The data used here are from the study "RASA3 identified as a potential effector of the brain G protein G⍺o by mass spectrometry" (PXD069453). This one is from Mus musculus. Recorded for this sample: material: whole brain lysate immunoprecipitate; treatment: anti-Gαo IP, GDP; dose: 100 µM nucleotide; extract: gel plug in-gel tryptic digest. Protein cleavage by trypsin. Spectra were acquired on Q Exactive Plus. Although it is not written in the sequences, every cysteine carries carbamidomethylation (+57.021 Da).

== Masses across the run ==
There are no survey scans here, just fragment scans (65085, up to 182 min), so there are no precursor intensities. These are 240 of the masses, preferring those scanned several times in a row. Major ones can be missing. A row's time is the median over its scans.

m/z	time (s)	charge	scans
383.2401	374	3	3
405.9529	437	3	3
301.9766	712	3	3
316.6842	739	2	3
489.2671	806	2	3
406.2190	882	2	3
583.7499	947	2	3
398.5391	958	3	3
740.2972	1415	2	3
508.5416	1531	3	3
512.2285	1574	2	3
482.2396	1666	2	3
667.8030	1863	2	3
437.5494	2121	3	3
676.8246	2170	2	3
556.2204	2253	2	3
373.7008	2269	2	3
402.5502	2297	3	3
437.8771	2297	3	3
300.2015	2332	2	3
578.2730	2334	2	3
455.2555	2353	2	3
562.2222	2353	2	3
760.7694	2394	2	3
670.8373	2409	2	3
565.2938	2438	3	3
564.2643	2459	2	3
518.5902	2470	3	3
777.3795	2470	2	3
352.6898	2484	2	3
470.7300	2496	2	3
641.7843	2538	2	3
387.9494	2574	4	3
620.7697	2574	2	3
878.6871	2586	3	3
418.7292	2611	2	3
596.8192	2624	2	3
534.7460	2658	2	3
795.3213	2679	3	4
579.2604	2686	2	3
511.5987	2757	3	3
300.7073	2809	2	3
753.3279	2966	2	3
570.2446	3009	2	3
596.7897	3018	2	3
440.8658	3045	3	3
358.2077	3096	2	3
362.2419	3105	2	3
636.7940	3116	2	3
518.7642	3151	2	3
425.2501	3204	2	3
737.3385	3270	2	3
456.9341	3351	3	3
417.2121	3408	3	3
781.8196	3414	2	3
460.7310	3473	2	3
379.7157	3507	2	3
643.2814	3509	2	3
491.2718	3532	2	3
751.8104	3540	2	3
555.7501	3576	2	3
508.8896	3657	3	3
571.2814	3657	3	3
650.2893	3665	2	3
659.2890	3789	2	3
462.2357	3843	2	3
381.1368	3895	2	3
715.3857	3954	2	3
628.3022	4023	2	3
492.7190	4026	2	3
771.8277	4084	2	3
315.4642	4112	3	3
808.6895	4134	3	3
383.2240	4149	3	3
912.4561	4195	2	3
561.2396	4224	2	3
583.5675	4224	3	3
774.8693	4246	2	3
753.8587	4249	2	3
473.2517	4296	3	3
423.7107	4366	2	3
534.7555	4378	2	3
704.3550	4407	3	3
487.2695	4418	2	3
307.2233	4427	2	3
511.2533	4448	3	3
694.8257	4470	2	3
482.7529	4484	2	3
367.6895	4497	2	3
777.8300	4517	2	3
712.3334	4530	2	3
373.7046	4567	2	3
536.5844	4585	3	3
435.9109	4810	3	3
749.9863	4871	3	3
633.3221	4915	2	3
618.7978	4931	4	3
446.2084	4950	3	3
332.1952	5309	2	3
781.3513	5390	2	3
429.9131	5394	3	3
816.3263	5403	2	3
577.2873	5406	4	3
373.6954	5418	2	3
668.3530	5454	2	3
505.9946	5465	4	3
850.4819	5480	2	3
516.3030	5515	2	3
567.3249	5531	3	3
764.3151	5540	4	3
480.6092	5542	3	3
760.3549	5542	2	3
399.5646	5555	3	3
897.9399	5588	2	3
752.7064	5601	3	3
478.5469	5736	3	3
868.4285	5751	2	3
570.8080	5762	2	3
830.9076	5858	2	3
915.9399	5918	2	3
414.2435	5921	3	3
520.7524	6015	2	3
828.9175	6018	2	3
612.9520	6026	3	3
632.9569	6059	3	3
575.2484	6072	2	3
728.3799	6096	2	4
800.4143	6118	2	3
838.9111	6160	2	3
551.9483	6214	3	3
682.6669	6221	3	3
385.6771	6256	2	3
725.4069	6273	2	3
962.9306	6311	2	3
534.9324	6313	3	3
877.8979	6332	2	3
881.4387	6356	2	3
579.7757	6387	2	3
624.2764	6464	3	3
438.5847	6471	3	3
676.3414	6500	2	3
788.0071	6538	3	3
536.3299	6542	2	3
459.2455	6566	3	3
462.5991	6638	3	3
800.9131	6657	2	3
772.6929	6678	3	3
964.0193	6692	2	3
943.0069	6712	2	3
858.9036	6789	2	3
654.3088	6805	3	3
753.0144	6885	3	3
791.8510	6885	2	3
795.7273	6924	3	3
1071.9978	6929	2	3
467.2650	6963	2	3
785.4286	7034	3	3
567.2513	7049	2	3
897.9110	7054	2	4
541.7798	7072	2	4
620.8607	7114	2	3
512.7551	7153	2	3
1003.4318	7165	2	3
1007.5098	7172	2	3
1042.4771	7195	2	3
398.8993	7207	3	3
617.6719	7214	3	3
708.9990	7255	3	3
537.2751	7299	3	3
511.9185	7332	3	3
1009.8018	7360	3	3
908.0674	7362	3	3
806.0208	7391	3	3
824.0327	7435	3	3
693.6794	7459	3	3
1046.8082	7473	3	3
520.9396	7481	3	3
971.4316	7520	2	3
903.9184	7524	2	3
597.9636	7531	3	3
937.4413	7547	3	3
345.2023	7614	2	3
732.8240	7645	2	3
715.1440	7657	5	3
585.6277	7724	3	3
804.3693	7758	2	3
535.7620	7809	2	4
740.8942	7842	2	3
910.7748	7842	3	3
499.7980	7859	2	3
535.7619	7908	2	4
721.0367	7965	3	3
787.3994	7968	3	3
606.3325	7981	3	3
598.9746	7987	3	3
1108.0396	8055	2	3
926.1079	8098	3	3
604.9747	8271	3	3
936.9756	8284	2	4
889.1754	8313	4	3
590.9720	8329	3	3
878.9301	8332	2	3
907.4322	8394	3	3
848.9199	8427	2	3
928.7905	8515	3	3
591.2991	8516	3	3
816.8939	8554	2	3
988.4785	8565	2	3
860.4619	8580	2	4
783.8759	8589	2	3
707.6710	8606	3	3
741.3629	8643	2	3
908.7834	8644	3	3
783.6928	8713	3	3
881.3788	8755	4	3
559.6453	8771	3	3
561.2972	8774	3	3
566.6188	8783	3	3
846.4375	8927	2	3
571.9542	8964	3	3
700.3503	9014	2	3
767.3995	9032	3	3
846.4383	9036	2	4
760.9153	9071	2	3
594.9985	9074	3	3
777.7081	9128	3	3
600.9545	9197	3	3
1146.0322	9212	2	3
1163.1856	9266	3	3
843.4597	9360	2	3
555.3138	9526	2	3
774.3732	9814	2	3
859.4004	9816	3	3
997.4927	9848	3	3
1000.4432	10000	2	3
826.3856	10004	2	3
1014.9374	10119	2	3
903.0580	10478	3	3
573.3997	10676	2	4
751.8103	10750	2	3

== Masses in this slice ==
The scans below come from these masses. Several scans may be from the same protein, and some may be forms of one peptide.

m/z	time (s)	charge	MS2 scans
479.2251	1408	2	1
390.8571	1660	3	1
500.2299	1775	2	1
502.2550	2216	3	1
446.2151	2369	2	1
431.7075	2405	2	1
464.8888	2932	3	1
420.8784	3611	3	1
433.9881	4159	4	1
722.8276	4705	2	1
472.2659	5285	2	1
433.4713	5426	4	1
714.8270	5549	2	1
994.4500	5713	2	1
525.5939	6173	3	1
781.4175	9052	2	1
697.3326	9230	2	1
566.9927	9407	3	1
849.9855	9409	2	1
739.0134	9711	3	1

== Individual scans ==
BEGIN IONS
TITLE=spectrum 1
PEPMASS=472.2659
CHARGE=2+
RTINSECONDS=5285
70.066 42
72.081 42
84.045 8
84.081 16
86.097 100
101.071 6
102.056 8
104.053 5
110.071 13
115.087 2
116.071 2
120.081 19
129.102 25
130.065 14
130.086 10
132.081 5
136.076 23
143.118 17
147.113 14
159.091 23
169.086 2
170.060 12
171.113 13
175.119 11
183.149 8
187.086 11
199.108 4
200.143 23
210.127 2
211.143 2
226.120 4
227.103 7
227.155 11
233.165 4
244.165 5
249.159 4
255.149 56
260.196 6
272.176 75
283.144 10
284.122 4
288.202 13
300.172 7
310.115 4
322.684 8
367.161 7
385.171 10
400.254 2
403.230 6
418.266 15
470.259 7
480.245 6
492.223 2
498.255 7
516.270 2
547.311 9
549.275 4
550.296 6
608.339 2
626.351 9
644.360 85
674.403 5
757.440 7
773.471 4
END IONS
Peptide: WLPEGTLK
Estimated confidence: 0.99
Fragment annotation:
  70.066 immonium P
  84.045 immonium E-H2O
  84.081 immonium K-NH3
  86.097 immonium L/I
  102.056 immonium E
  129.102 y(1)-H2O
  130.086 y(1)-NH3
  147.113 y(1)
  159.091 immonium W
  183.149 LP-CO internal
  199.108 PE-CO internal
  211.143 LP internal
  227.103 PE internal
  260.196 y(2)
  272.176 a(2)
  284.122 PEG internal
  300.172 b(2)
  322.684 y(6)++
  385.171 PEGT internal
  400.254 y(4)-H2O
  418.266 y(4)
  498.255 PEGTL internal
  547.311 y(5)
  626.351 y(6)-H2O
  644.360 y(6)
  757.440 y(7)

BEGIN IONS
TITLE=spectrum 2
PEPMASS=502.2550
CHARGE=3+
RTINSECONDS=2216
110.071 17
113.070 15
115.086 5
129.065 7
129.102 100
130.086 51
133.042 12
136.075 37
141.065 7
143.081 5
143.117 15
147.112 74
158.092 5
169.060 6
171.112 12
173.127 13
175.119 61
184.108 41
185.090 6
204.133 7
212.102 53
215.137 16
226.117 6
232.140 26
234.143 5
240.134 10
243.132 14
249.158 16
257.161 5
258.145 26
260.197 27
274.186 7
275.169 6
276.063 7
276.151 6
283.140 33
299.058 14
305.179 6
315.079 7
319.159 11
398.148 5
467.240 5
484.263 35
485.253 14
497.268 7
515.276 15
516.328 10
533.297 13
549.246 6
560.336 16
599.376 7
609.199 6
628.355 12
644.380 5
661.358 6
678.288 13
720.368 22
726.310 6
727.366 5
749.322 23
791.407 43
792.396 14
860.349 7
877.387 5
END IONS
Peptide: KAVESIQAEDESAK
Estimated confidence: 0.99
Fragment annotation:
  129.102 y(1)-H2O
  130.086 y(1)-NH3
  147.112 y(1)
  258.145 b(5)++
  305.179 y(3)
  497.268 b(5)-H2O
  515.276 b(5)
  549.246 y(5)
  628.355 b(6)
  678.288 y(6)
  749.322 y(7)
  860.349 y(8)-NH3
  877.387 y(8)

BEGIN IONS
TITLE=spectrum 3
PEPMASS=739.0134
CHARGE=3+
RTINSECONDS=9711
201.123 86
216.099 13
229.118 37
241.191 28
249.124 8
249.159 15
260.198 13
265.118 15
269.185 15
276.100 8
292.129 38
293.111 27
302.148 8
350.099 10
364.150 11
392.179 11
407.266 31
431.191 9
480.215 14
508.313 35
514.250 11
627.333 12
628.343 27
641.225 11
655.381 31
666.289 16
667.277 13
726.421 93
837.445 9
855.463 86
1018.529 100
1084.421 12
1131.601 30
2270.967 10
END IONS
Peptide: DLYQM[+15.9949]SDSQLYEAFTFLK
Estimated confidence: 0.99
Fragment annotation:
  201.123 a(2)
  216.099 SQ internal
  229.118 b(2)
  249.124 FT internal
  260.198 y(2)
  276.100 QM[+15.9949] internal
  292.129 YQ internal
  350.099 M[+15.9949]SD internal
  364.150 YEA internal
  392.179 b(3)
  407.266 y(3)
  508.313 y(4)
  655.381 y(5)
  667.277 b(5)
  726.421 y(6)
  837.445 y(7)-H2O
  855.463 y(7)
  1018.529 y(8)
  1084.421 b(9)
  1131.601 y(9)

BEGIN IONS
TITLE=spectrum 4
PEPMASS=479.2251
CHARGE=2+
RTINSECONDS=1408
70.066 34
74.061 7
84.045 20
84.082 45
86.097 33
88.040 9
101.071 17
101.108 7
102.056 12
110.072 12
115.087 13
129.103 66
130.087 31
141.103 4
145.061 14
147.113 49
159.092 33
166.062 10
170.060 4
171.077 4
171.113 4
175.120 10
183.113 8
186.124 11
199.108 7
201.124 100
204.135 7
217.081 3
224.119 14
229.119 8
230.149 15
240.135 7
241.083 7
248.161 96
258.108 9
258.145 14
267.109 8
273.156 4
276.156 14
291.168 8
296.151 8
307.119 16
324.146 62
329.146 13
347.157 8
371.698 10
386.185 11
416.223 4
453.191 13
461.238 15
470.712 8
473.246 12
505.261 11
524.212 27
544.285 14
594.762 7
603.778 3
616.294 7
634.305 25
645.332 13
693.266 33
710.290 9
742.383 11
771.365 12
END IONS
Peptide: WHEAADTK
Estimated confidence: 0.99
Fragment annotation:
  74.061 immonium T
  84.045 immonium E-H2O
  84.082 immonium K-NH3
  88.040 immonium D
  101.108 immonium K
  102.056 immonium E
  110.072 immonium H
  129.103 y(1)-H2O
  130.087 y(1)-NH3
  147.113 y(1)
  159.092 immonium W
  230.149 y(2)-H2O
  248.161 y(2)
  258.108 AAD internal
  296.151 a(2)
  324.146 b(2)
  386.185 y(7)++
  453.191 b(3)
  470.712 precursor-NH3++
  505.261 y(5)
  616.294 y(6)-H2O
  634.305 y(6)
  710.290 b(6)
  771.365 y(7)

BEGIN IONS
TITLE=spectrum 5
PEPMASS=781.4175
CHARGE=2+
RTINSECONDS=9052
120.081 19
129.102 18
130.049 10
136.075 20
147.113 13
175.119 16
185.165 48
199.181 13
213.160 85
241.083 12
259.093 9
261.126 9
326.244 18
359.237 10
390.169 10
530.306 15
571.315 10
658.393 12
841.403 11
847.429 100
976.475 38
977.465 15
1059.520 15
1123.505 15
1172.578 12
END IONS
Peptide: LVILM[+15.9949]EPFEDALR
Estimated confidence: 0.99
Fragment annotation:
  120.081 immonium F
  175.119 y(1)
  185.165 a(2)
  213.160 b(2)
  261.126 LM[+15.9949] internal
  326.244 b(3)
  359.237 y(3)
  390.169 LM[+15.9949]E internal
  847.429 y(7)
  976.475 y(8)
  1123.505 y(9)

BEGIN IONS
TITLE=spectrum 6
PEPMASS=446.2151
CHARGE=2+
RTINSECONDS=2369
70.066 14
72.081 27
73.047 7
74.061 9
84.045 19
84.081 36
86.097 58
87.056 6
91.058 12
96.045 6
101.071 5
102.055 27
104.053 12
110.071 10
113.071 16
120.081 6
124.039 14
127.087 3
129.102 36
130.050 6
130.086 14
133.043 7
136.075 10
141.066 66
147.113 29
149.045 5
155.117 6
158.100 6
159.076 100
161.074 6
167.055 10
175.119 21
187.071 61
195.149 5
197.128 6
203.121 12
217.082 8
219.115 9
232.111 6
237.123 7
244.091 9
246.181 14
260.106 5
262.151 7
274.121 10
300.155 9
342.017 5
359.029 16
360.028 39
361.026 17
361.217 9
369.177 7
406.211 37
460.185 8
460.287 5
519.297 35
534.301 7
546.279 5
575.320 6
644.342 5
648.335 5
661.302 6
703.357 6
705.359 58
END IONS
Peptide: GEGEICVK
Estimated confidence: 0.95
Fragment annotation:
  72.081 immonium V
  84.045 immonium E-H2O
  84.081 immonium K-NH3
  86.097 immonium L/I
  102.055 immonium E
  129.102 y(1)-H2O
  130.086 y(1)-NH3
  133.043 immonium C(cam)
  147.113 y(1)
  159.076 a(2)
  187.071 b(2)
  232.111 CV-CO internal
  244.091 b(3)
  246.181 y(2)
  260.106 CV internal
  274.121 IC internal
  300.155 GEI internal
  406.211 y(3)
  460.185 GEIC internal
  519.297 y(4)
  648.335 y(5)
  705.359 y(6)

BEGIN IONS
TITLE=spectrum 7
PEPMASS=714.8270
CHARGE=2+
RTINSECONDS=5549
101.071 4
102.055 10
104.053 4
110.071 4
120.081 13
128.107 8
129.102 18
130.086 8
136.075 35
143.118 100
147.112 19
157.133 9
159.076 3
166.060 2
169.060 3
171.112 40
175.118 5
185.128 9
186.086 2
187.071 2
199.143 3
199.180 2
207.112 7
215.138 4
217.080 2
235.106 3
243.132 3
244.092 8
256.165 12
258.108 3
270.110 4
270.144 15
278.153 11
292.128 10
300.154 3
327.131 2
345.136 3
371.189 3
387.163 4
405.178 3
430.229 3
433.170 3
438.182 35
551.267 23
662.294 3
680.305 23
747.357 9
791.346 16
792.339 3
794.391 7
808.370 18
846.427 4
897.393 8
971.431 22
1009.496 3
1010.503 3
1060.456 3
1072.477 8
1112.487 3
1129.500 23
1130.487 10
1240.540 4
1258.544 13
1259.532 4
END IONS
Peptide: GIEGTYQELCMK
Estimated confidence: 0.99
Fragment annotation:
  101.071 immonium Q
  102.055 immonium E
  104.053 immonium M
  129.102 y(1)-H2O
  130.086 y(1)-NH3
  136.075 immonium Y
  143.118 a(2)
  147.112 y(1)
  159.076 GT internal
  169.060 EG-H2O internal
  171.112 b(2)
  187.071 EG internal
  215.138 IE-CO internal
  243.132 IE internal
  258.108 QE internal
  278.153 y(2)
  292.128 YQ internal
  300.154 b(3)
  371.189 QEL internal
  438.182 y(3)
  551.267 y(4)
  662.294 y(5)-H2O
  680.305 y(5)
  791.346 y(6)-NH3
  808.370 y(6)
  971.431 y(7)
  1072.477 y(8)
  1129.500 y(9)
  1240.540 y(10)-H2O
  1258.544 y(10)

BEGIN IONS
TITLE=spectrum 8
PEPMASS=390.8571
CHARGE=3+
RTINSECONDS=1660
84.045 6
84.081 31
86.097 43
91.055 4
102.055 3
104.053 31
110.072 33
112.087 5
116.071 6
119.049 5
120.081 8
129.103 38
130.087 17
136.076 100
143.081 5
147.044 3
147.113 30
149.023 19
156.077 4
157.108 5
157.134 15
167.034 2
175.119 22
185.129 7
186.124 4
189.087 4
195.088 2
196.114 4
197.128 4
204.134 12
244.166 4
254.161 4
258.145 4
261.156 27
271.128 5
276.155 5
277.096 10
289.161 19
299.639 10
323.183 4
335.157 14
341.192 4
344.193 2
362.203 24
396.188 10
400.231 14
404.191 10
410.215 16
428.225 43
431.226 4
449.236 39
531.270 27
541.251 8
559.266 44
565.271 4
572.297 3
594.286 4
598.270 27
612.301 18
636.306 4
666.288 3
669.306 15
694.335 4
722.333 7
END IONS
Peptide: RPSSMYSTGGK
Estimated confidence: 0.99
Fragment annotation:
  84.081 immonium K-NH3
  104.053 immonium M
  112.087 immonium R-NH3
  129.103 y(1)-H2O
  130.087 y(1)-NH3
  136.076 immonium Y
  147.113 y(1)
  186.124 y(2)-H2O
  189.087 ST internal
  204.134 y(2)
  254.161 b(2)
  261.156 y(3)
  271.128 b(5)-H2O++
  323.183 b(3)-H2O
  341.192 b(3)
  344.193 y(4)-H2O
  362.203 y(4)
  400.231 a(4)
  410.215 b(4)-H2O
  428.225 b(4)
  431.226 y(5)-H2O
  449.236 y(5)
  531.270 a(5)
  541.251 b(5)-H2O
  559.266 b(5)
  594.286 y(6)-H2O
  612.301 y(6)
  694.335 a(6)
  722.333 b(6)

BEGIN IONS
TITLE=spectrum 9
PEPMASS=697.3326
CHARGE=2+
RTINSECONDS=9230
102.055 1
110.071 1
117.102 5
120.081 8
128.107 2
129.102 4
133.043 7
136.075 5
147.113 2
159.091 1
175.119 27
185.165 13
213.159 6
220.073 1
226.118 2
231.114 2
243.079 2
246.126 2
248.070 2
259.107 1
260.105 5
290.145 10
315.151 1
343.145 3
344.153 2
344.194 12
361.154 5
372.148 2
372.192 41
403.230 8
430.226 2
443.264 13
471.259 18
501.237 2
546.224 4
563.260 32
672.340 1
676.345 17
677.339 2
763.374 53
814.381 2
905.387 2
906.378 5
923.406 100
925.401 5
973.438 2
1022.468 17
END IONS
Peptide: [-17.0265]-QFLVCSICLDR
Estimated confidence: 0.99
Fragment annotation:
  120.081 immonium F
  133.043 immonium C(cam)
  175.119 y(1)
  185.165 LV-CO internal
  213.159 LV internal
  220.073 CS-CO internal
  231.114 a(2)
  248.070 CS internal
  259.107 b(2)
  260.105 VC internal
  290.145 y(2)
  343.145 CSI-H2O internal
  344.194 a(3)
  361.154 CSI internal
  372.192 b(3)
  403.230 y(3)
  443.264 a(4)
  471.259 b(4)
  563.260 y(4)
  676.345 y(5)
  763.374 y(6)
  814.381 b(7)-NH3
  905.387 y(7)-H2O
  906.378 y(7)-NH3
  923.406 y(7)
  1022.468 y(8)

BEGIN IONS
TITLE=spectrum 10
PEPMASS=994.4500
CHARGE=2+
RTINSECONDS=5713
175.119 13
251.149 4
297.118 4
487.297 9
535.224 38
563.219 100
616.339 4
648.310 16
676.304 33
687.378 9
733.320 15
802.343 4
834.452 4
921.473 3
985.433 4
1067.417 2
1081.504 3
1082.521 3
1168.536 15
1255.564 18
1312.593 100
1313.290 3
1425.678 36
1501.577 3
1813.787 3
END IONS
Peptide: [-17.0265]-QGQEHIGSSCSFAEQALR
Estimated confidence: 0.99
Fragment annotation:
  175.119 y(1)
  251.149 HI internal
  297.118 b(3)
  487.297 y(4)
  535.224 a(5)
  563.219 b(5)
  616.339 y(5)
  648.310 a(6)
  676.304 b(6)
  687.378 y(6)
  733.320 b(7)
  802.343 b(8)-H2O
  834.452 y(7)
  921.473 y(8)
  985.433 precursor-H2O++
  1067.417 b(10)
  1081.504 y(9)
  1168.536 y(10)
  1255.564 y(11)
  1312.593 y(12)
  1425.678 y(13)
  1501.577 b(14)
  1813.787 b(17)

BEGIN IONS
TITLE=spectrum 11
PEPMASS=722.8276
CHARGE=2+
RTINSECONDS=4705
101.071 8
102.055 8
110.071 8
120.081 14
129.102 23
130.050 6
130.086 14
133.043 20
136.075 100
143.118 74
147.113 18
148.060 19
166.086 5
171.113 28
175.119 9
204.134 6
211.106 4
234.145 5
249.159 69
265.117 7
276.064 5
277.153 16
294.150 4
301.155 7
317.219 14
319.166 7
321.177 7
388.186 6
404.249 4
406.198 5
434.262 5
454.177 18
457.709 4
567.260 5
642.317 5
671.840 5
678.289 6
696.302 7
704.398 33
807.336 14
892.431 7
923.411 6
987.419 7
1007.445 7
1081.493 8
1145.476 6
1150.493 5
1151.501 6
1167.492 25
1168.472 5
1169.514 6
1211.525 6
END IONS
Relative to scan 7, the neutral mass is about 16.00 Da heavier. Recurring here: that scan's b(2) and y(1). Shifted by that mass: scan 7's y(2) to 294.150, y(3) to 454.177, y(4) to 567.260, y(5) to 696.302, y(7) to 987.419.
Peptide: GIEGTYQELCM[+15.9949]K
Estimated confidence: 0.99
Fragment annotation:
  101.071 immonium Q
  102.055 immonium E
  129.102 y(1)-H2O
  130.086 y(1)-NH3
  133.043 immonium C(cam)
  136.075 immonium Y
  143.118 a(2)
  147.113 y(1)
  171.113 b(2)
  265.117 TY internal
  294.150 y(2)
  454.177 y(3)
  567.260 y(4)
  678.289 y(5)-H2O
  696.302 y(5)
  807.336 y(6)-NH3
  987.419 y(7)
  1081.493 y(9)-CH4SO
  1145.476 y(9)
  1151.501 b(10)

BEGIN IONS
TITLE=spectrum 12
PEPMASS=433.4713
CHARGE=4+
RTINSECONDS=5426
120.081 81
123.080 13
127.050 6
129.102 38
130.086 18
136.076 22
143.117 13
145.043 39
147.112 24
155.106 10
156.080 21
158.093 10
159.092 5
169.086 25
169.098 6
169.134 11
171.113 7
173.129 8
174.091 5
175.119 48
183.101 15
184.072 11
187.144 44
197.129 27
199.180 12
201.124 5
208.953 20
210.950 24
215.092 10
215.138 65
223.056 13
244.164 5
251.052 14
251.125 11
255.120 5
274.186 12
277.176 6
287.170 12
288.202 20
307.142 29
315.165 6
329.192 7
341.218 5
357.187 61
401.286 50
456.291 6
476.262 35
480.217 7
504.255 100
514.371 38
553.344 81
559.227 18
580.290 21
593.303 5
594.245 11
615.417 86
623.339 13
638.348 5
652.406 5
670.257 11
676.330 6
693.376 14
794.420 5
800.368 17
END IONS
Peptide: RAEFLGSGLLQHDCK
Estimated confidence: 0.90
Fragment annotation:
  120.081 immonium F
  129.102 y(1)-H2O
  130.086 y(1)-NH3
  147.112 y(1)
  307.142 y(2)
  315.165 LGSG internal
  329.192 a(3)
  357.187 b(3)
  476.262 a(4)
  504.255 b(4)
  559.227 y(4)
  670.257 y(5)-NH3
  800.368 y(6)

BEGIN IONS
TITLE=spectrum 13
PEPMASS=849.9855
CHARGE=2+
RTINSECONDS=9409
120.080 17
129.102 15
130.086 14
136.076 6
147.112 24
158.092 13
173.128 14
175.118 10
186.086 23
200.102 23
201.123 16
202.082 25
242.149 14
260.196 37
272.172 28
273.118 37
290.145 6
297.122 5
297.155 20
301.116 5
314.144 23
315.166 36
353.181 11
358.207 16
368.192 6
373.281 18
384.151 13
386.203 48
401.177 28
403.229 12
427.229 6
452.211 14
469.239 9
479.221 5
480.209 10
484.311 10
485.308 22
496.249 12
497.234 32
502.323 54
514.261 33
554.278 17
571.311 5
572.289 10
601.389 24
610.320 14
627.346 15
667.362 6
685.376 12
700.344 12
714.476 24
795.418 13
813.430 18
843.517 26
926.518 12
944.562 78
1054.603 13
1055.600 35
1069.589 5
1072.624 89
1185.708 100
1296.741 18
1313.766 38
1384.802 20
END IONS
Peptide: ISNAQLQTELVEILK
Estimated confidence: 0.99
Fragment annotation:
  129.102 y(1)-H2O
  130.086 y(1)-NH3
  147.112 y(1)
  158.092 NA-CO internal
  173.128 a(2)
  186.086 NA internal
  200.102 AQ internal
  201.123 b(2)
  202.082 SN internal
  242.149 QL internal
  260.196 y(2)
  273.118 SNA internal
  297.155 b(3)-H2O
  314.144 NAQ internal
  315.166 b(3)
  358.207 a(4)
  368.192 b(4)-H2O
  373.281 y(3)
  386.203 b(4)
  401.177 SNAQ internal
  427.229 NAQL internal
  484.311 y(4)-H2O
  496.249 b(5)-H2O
  497.234 b(5)-NH3
  502.323 y(4)
  514.261 b(5)
  601.389 y(5)
  610.320 b(6)-NH3
  627.346 b(6)
  714.476 y(6)
  843.517 y(7)
  944.562 y(8)
  1054.603 y(9)-H2O
  1055.600 y(9)-NH3
  1072.624 y(9)
  1185.708 y(10)
  1296.741 y(11)-NH3
  1313.766 y(11)
  1384.802 y(12)

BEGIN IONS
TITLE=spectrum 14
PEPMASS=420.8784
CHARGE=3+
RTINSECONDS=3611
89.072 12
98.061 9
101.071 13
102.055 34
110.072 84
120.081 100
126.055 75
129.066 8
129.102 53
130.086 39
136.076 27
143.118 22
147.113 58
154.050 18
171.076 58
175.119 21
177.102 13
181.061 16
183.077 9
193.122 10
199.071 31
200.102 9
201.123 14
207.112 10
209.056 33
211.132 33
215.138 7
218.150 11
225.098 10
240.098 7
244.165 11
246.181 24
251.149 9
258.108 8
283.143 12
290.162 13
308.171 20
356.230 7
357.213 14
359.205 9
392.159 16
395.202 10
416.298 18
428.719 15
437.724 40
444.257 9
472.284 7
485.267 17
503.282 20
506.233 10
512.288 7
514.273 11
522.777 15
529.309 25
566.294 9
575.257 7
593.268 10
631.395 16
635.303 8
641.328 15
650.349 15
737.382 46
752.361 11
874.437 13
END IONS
Peptide: ESGLHSFEQVK
Estimated confidence: 0.99
Fragment annotation:
  101.071 immonium Q
  102.055 a(1)
  110.072 immonium H
  120.081 immonium F
  129.102 y(1)-H2O
  130.086 y(1)-NH3
  147.113 y(1)
  199.071 b(2)-H2O
  225.098 HS internal
  240.098 EQ-H2O internal
  246.181 y(2)
  251.149 LH internal
  258.108 EQ internal
  308.171 GLH internal
  356.230 y(3)-H2O
  357.213 y(3)-NH3
  395.202 SGLH internal
  428.719 y(7)-H2O++
  437.724 y(7)++
  485.267 y(4)-H2O
  503.282 y(4)
  506.233 b(5)-H2O
  522.777 y(9)++
  566.294 y(10)++
  593.268 b(6)-H2O
  650.349 y(5)
  737.382 y(6)
  874.437 y(7)

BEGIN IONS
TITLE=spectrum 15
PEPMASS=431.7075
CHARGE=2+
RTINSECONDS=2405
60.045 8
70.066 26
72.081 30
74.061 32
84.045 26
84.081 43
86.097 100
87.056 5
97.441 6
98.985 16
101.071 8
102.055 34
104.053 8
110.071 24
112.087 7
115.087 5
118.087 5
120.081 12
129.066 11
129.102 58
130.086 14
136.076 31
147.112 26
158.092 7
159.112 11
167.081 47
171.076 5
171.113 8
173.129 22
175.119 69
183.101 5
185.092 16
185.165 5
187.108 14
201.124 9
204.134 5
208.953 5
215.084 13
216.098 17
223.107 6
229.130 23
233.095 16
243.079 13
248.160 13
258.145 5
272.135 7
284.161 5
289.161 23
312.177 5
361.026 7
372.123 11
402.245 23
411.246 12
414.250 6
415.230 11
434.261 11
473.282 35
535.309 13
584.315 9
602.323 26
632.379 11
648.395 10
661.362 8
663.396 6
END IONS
Peptide: EMEALNR
Estimated confidence: 0.99
Fragment annotation:
  84.045 immonium E-H2O
  86.097 immonium L/I
  87.056 immonium N
  102.055 a(1)
  104.053 immonium M
  112.087 immonium R-NH3
  158.092 y(1)-NH3
  175.119 y(1)
  233.095 a(2)
  243.079 b(2)-H2O
  272.135 y(2)-NH3
  289.161 y(2)
  372.123 b(3)-H2O
  402.245 y(3)
  473.282 y(4)
  584.315 y(5)-H2O
  602.323 y(5)

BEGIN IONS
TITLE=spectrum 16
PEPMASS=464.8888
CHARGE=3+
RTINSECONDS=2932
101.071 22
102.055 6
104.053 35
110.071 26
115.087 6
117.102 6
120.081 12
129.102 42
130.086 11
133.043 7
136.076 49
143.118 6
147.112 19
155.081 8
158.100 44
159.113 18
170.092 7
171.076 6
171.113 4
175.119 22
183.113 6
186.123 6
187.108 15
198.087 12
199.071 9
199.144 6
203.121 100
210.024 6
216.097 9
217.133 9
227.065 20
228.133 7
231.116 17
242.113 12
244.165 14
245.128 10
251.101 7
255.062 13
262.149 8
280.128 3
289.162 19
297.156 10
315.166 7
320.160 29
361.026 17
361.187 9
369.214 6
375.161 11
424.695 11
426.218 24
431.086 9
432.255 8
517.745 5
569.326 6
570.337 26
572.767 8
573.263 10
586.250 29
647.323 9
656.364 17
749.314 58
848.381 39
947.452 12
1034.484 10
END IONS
Peptide: MVQSVVYCHGGR
Estimated confidence: 0.99
Fragment annotation:
  101.071 immonium Q
  104.053 immonium M
  110.071 immonium H
  133.043 immonium C(cam)
  136.076 immonium Y
  159.113 SV-CO internal
  175.119 y(1)
  187.108 SV internal
  198.087 QS-H2O internal
  199.144 VV internal
  203.121 a(2)
  216.097 QS internal
  228.133 VQ internal
  231.116 b(2)
  289.162 y(3)
  297.156 VQS-H2O internal
  315.166 VQS internal
  375.161 y(6)++
  424.695 y(7)++
  426.218 y(4)
  517.745 y(9)++
  572.767 y(10)-H2O++
  573.263 y(10)-NH3++
  586.250 y(5)
  749.314 y(6)
  848.381 y(7)
  947.452 y(8)
  1034.484 y(9)

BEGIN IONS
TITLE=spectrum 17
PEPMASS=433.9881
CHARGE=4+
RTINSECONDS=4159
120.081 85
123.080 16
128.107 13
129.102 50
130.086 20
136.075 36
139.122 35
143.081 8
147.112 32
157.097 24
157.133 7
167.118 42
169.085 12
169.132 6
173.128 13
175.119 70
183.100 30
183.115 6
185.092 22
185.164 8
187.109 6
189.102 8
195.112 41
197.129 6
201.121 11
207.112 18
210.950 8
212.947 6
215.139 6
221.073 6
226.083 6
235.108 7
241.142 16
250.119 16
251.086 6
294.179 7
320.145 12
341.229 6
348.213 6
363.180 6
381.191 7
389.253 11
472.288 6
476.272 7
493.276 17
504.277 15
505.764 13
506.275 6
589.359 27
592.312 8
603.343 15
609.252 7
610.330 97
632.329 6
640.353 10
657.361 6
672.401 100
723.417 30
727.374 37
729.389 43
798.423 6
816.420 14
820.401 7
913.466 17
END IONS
Peptide: ALRPGDLPPSPDDVKR
Estimated confidence: 0.99
Fragment annotation:
  157.133 a(2)
  167.118 b(2)-H2O
  175.119 y(1)
  341.229 b(3)
  505.764 y(9)++
  592.312 b(6)-H2O
  609.252 PPSPDD internal
  610.330 b(6)
  632.329 y(5)
  723.417 b(7)
  729.389 y(6)
  816.420 y(7)
  913.466 y(8)

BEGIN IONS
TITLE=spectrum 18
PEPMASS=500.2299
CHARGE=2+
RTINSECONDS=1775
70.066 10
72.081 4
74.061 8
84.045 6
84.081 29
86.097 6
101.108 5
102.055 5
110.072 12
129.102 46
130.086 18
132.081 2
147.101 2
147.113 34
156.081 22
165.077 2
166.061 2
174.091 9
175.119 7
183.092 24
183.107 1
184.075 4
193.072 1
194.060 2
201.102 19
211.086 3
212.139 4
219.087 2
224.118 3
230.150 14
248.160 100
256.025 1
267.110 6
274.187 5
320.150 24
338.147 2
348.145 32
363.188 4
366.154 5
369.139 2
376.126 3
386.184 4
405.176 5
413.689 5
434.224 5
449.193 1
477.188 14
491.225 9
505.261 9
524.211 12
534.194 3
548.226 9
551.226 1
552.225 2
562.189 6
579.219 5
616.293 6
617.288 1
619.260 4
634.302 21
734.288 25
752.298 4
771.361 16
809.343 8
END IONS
Relative to scan 4, this peptide measures about 42.01 Da heavier. The peaks in common include that scan's y(1), y(2), y(5), y(6), y(7) and y(7)++. Shifted by that mass: that scan's b(2) to 366.154, b(6) to 752.298.
Peptide: [+42.0106]-WHEAADTK
Estimated confidence: 0.90
Fragment annotation:
  74.061 immonium T
  84.045 immonium E-H2O
  84.081 immonium K-NH3
  101.108 immonium K
  102.055 immonium E
  110.072 immonium H
  129.102 y(1)-H2O
  130.086 y(1)-NH3
  147.113 y(1)
  201.102 a(1)
  230.150 y(2)-H2O
  248.160 y(2)
  267.110 HE internal
  338.147 HEA internal
  348.145 b(2)-H2O
  363.188 y(3)
  366.154 b(2)
  386.184 y(7)++
  434.224 y(4)
  477.188 b(3)-H2O
  491.225 precursor-H2O++
  505.261 y(5)
  548.226 b(4)-H2O
  616.293 y(6)-H2O
  619.260 b(5)-H2O
  634.302 y(6)
  734.288 b(6)-H2O
  752.298 b(6)
  771.361 y(7)

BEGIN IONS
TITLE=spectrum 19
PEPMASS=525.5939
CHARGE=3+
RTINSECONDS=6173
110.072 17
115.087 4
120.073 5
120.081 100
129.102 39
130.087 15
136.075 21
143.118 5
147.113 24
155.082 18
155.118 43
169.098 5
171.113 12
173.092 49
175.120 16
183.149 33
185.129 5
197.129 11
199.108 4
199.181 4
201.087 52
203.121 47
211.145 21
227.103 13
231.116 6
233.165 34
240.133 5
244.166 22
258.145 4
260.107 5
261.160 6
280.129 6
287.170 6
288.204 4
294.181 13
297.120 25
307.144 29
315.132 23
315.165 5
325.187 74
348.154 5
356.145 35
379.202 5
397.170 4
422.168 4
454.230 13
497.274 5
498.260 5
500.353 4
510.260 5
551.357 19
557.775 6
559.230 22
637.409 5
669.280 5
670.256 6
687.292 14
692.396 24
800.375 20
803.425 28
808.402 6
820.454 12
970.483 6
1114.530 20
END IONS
Against scan 12, the neutral mass is about 156.10 Da lighter. The peaks in common include that scan's y(1), y(2), y(4) and y(6). Shifted by that mass: that scan's b(3) to 201.087 (b(2) here), b(4) to 348.154 (b(3) here).
Peptide: AEFLGSGLLQHDCK
Estimated confidence: 0.99
Fragment annotation:
  110.072 immonium H
  120.081 immonium F
  129.102 y(1)-H2O
  130.087 y(1)-NH3
  147.113 y(1)
  173.092 a(2)
  201.087 b(2)
  240.133 LGS-H2O internal
  258.145 LGS internal
  307.144 y(2)
  315.165 LGSG internal
  348.154 b(3)
  422.168 y(3)
  557.775 y(10)++
  559.230 y(4)
  669.280 y(5)-H2O
  670.256 y(5)-NH3
  687.292 y(5)
  800.375 y(6)
  970.483 y(8)
  1114.530 y(10)

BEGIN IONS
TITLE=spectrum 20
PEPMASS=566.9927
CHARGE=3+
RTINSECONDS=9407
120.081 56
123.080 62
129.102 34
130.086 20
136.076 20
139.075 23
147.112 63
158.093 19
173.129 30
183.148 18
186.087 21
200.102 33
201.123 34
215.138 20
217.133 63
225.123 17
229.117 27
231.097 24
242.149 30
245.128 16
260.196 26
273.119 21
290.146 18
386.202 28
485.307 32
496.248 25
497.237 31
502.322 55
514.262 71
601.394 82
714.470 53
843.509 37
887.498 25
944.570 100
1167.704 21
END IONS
Same neutral mass as scan 13, at another charge and at about the same time. Recurring here: that scan's b(5), y(1), y(2), y(4), y(5), y(6), y(7) and y(8).
Peptide: ISNAQLQTELVEILK
Estimated confidence: 0.99
Fragment annotation:
  129.102 y(1)-H2O
  130.086 y(1)-NH3
  147.112 y(1)
  158.093 NA-CO internal
  173.129 a(2)
  186.087 NA internal
  200.102 AQ internal
  201.123 b(2)
  229.117 VE internal
  231.097 TE internal
  242.149 QL internal
  260.196 y(2)
  273.119 SNA internal
  386.202 b(4)
  496.248 b(5)-H2O
  497.237 b(5)-NH3
  502.322 y(4)
  514.262 b(5)
  601.394 y(5)
  714.470 y(6)
  843.509 y(7)
  944.570 y(8)
  1167.704 y(10)-H2O

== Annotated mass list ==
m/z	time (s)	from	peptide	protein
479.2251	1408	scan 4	WHEAADTK	Crmp1
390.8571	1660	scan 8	RPSSMYSTGGK	Trim3
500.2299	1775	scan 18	[+42.0106]-WHEAADTK	Crmp1
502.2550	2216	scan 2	KAVESIQAEDESAK	Maea
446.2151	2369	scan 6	GEGEICVK	Acsl6
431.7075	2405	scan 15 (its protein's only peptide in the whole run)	EMEALNR	Slc16a7 (rests on one peptide)
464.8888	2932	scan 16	MVQSVVYCHGGR	a variant or close relative of Acsl6
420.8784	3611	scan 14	ESGLHSFEQVK	Acsl6
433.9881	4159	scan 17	ALRPGDLPPSPDDVKR	Trim3
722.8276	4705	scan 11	GIEGTYQELCM[+15.9949]K	Acsl6
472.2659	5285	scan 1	WLPEGTLK	Acsl6
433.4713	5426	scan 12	RAEFLGSGLLQHDCK	Acsl6
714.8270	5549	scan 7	GIEGTYQELCMK	Acsl6
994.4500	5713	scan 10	[-17.0265]-QGQEHIGSSCSFAEQALR	Trim3
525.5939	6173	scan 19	AEFLGSGLLQHDCK	Acsl6
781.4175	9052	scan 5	LVILM[+15.9949]EPFEDALR	Acsl6
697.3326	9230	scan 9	[-17.0265]-QFLVCSICLDR	Trim3
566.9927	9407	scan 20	ISNAQLQTELVEILK	Cul5
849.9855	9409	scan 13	ISNAQLQTELVEILK	Cul5
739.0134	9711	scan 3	DLYQM[+15.9949]SDSQLYEAFTFLK	Crmp1

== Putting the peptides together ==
- Scans 1, 5, 6, 7, 11, 12, 14, 16 and 19: 8 peptides of Long-chain-fatty-acid--CoA ligase 6 (Acsl6, Q91WC3) or of its close relatives.
- Scans 3, 4 and 18: 2 peptides of Dihydropyrimidinase-related protein 1 (Crmp1, P97427). These scans cover residues 123-130 and 172-189 of its 572 residues.
- Scans 8, 9, 10 and 17: 4 peptides of Tripartite motif-containing protein 3 (Trim3, Q9R1R2). These scans cover residues 18-28, 243-260, 418-433 and 452-462 of its 744 residues.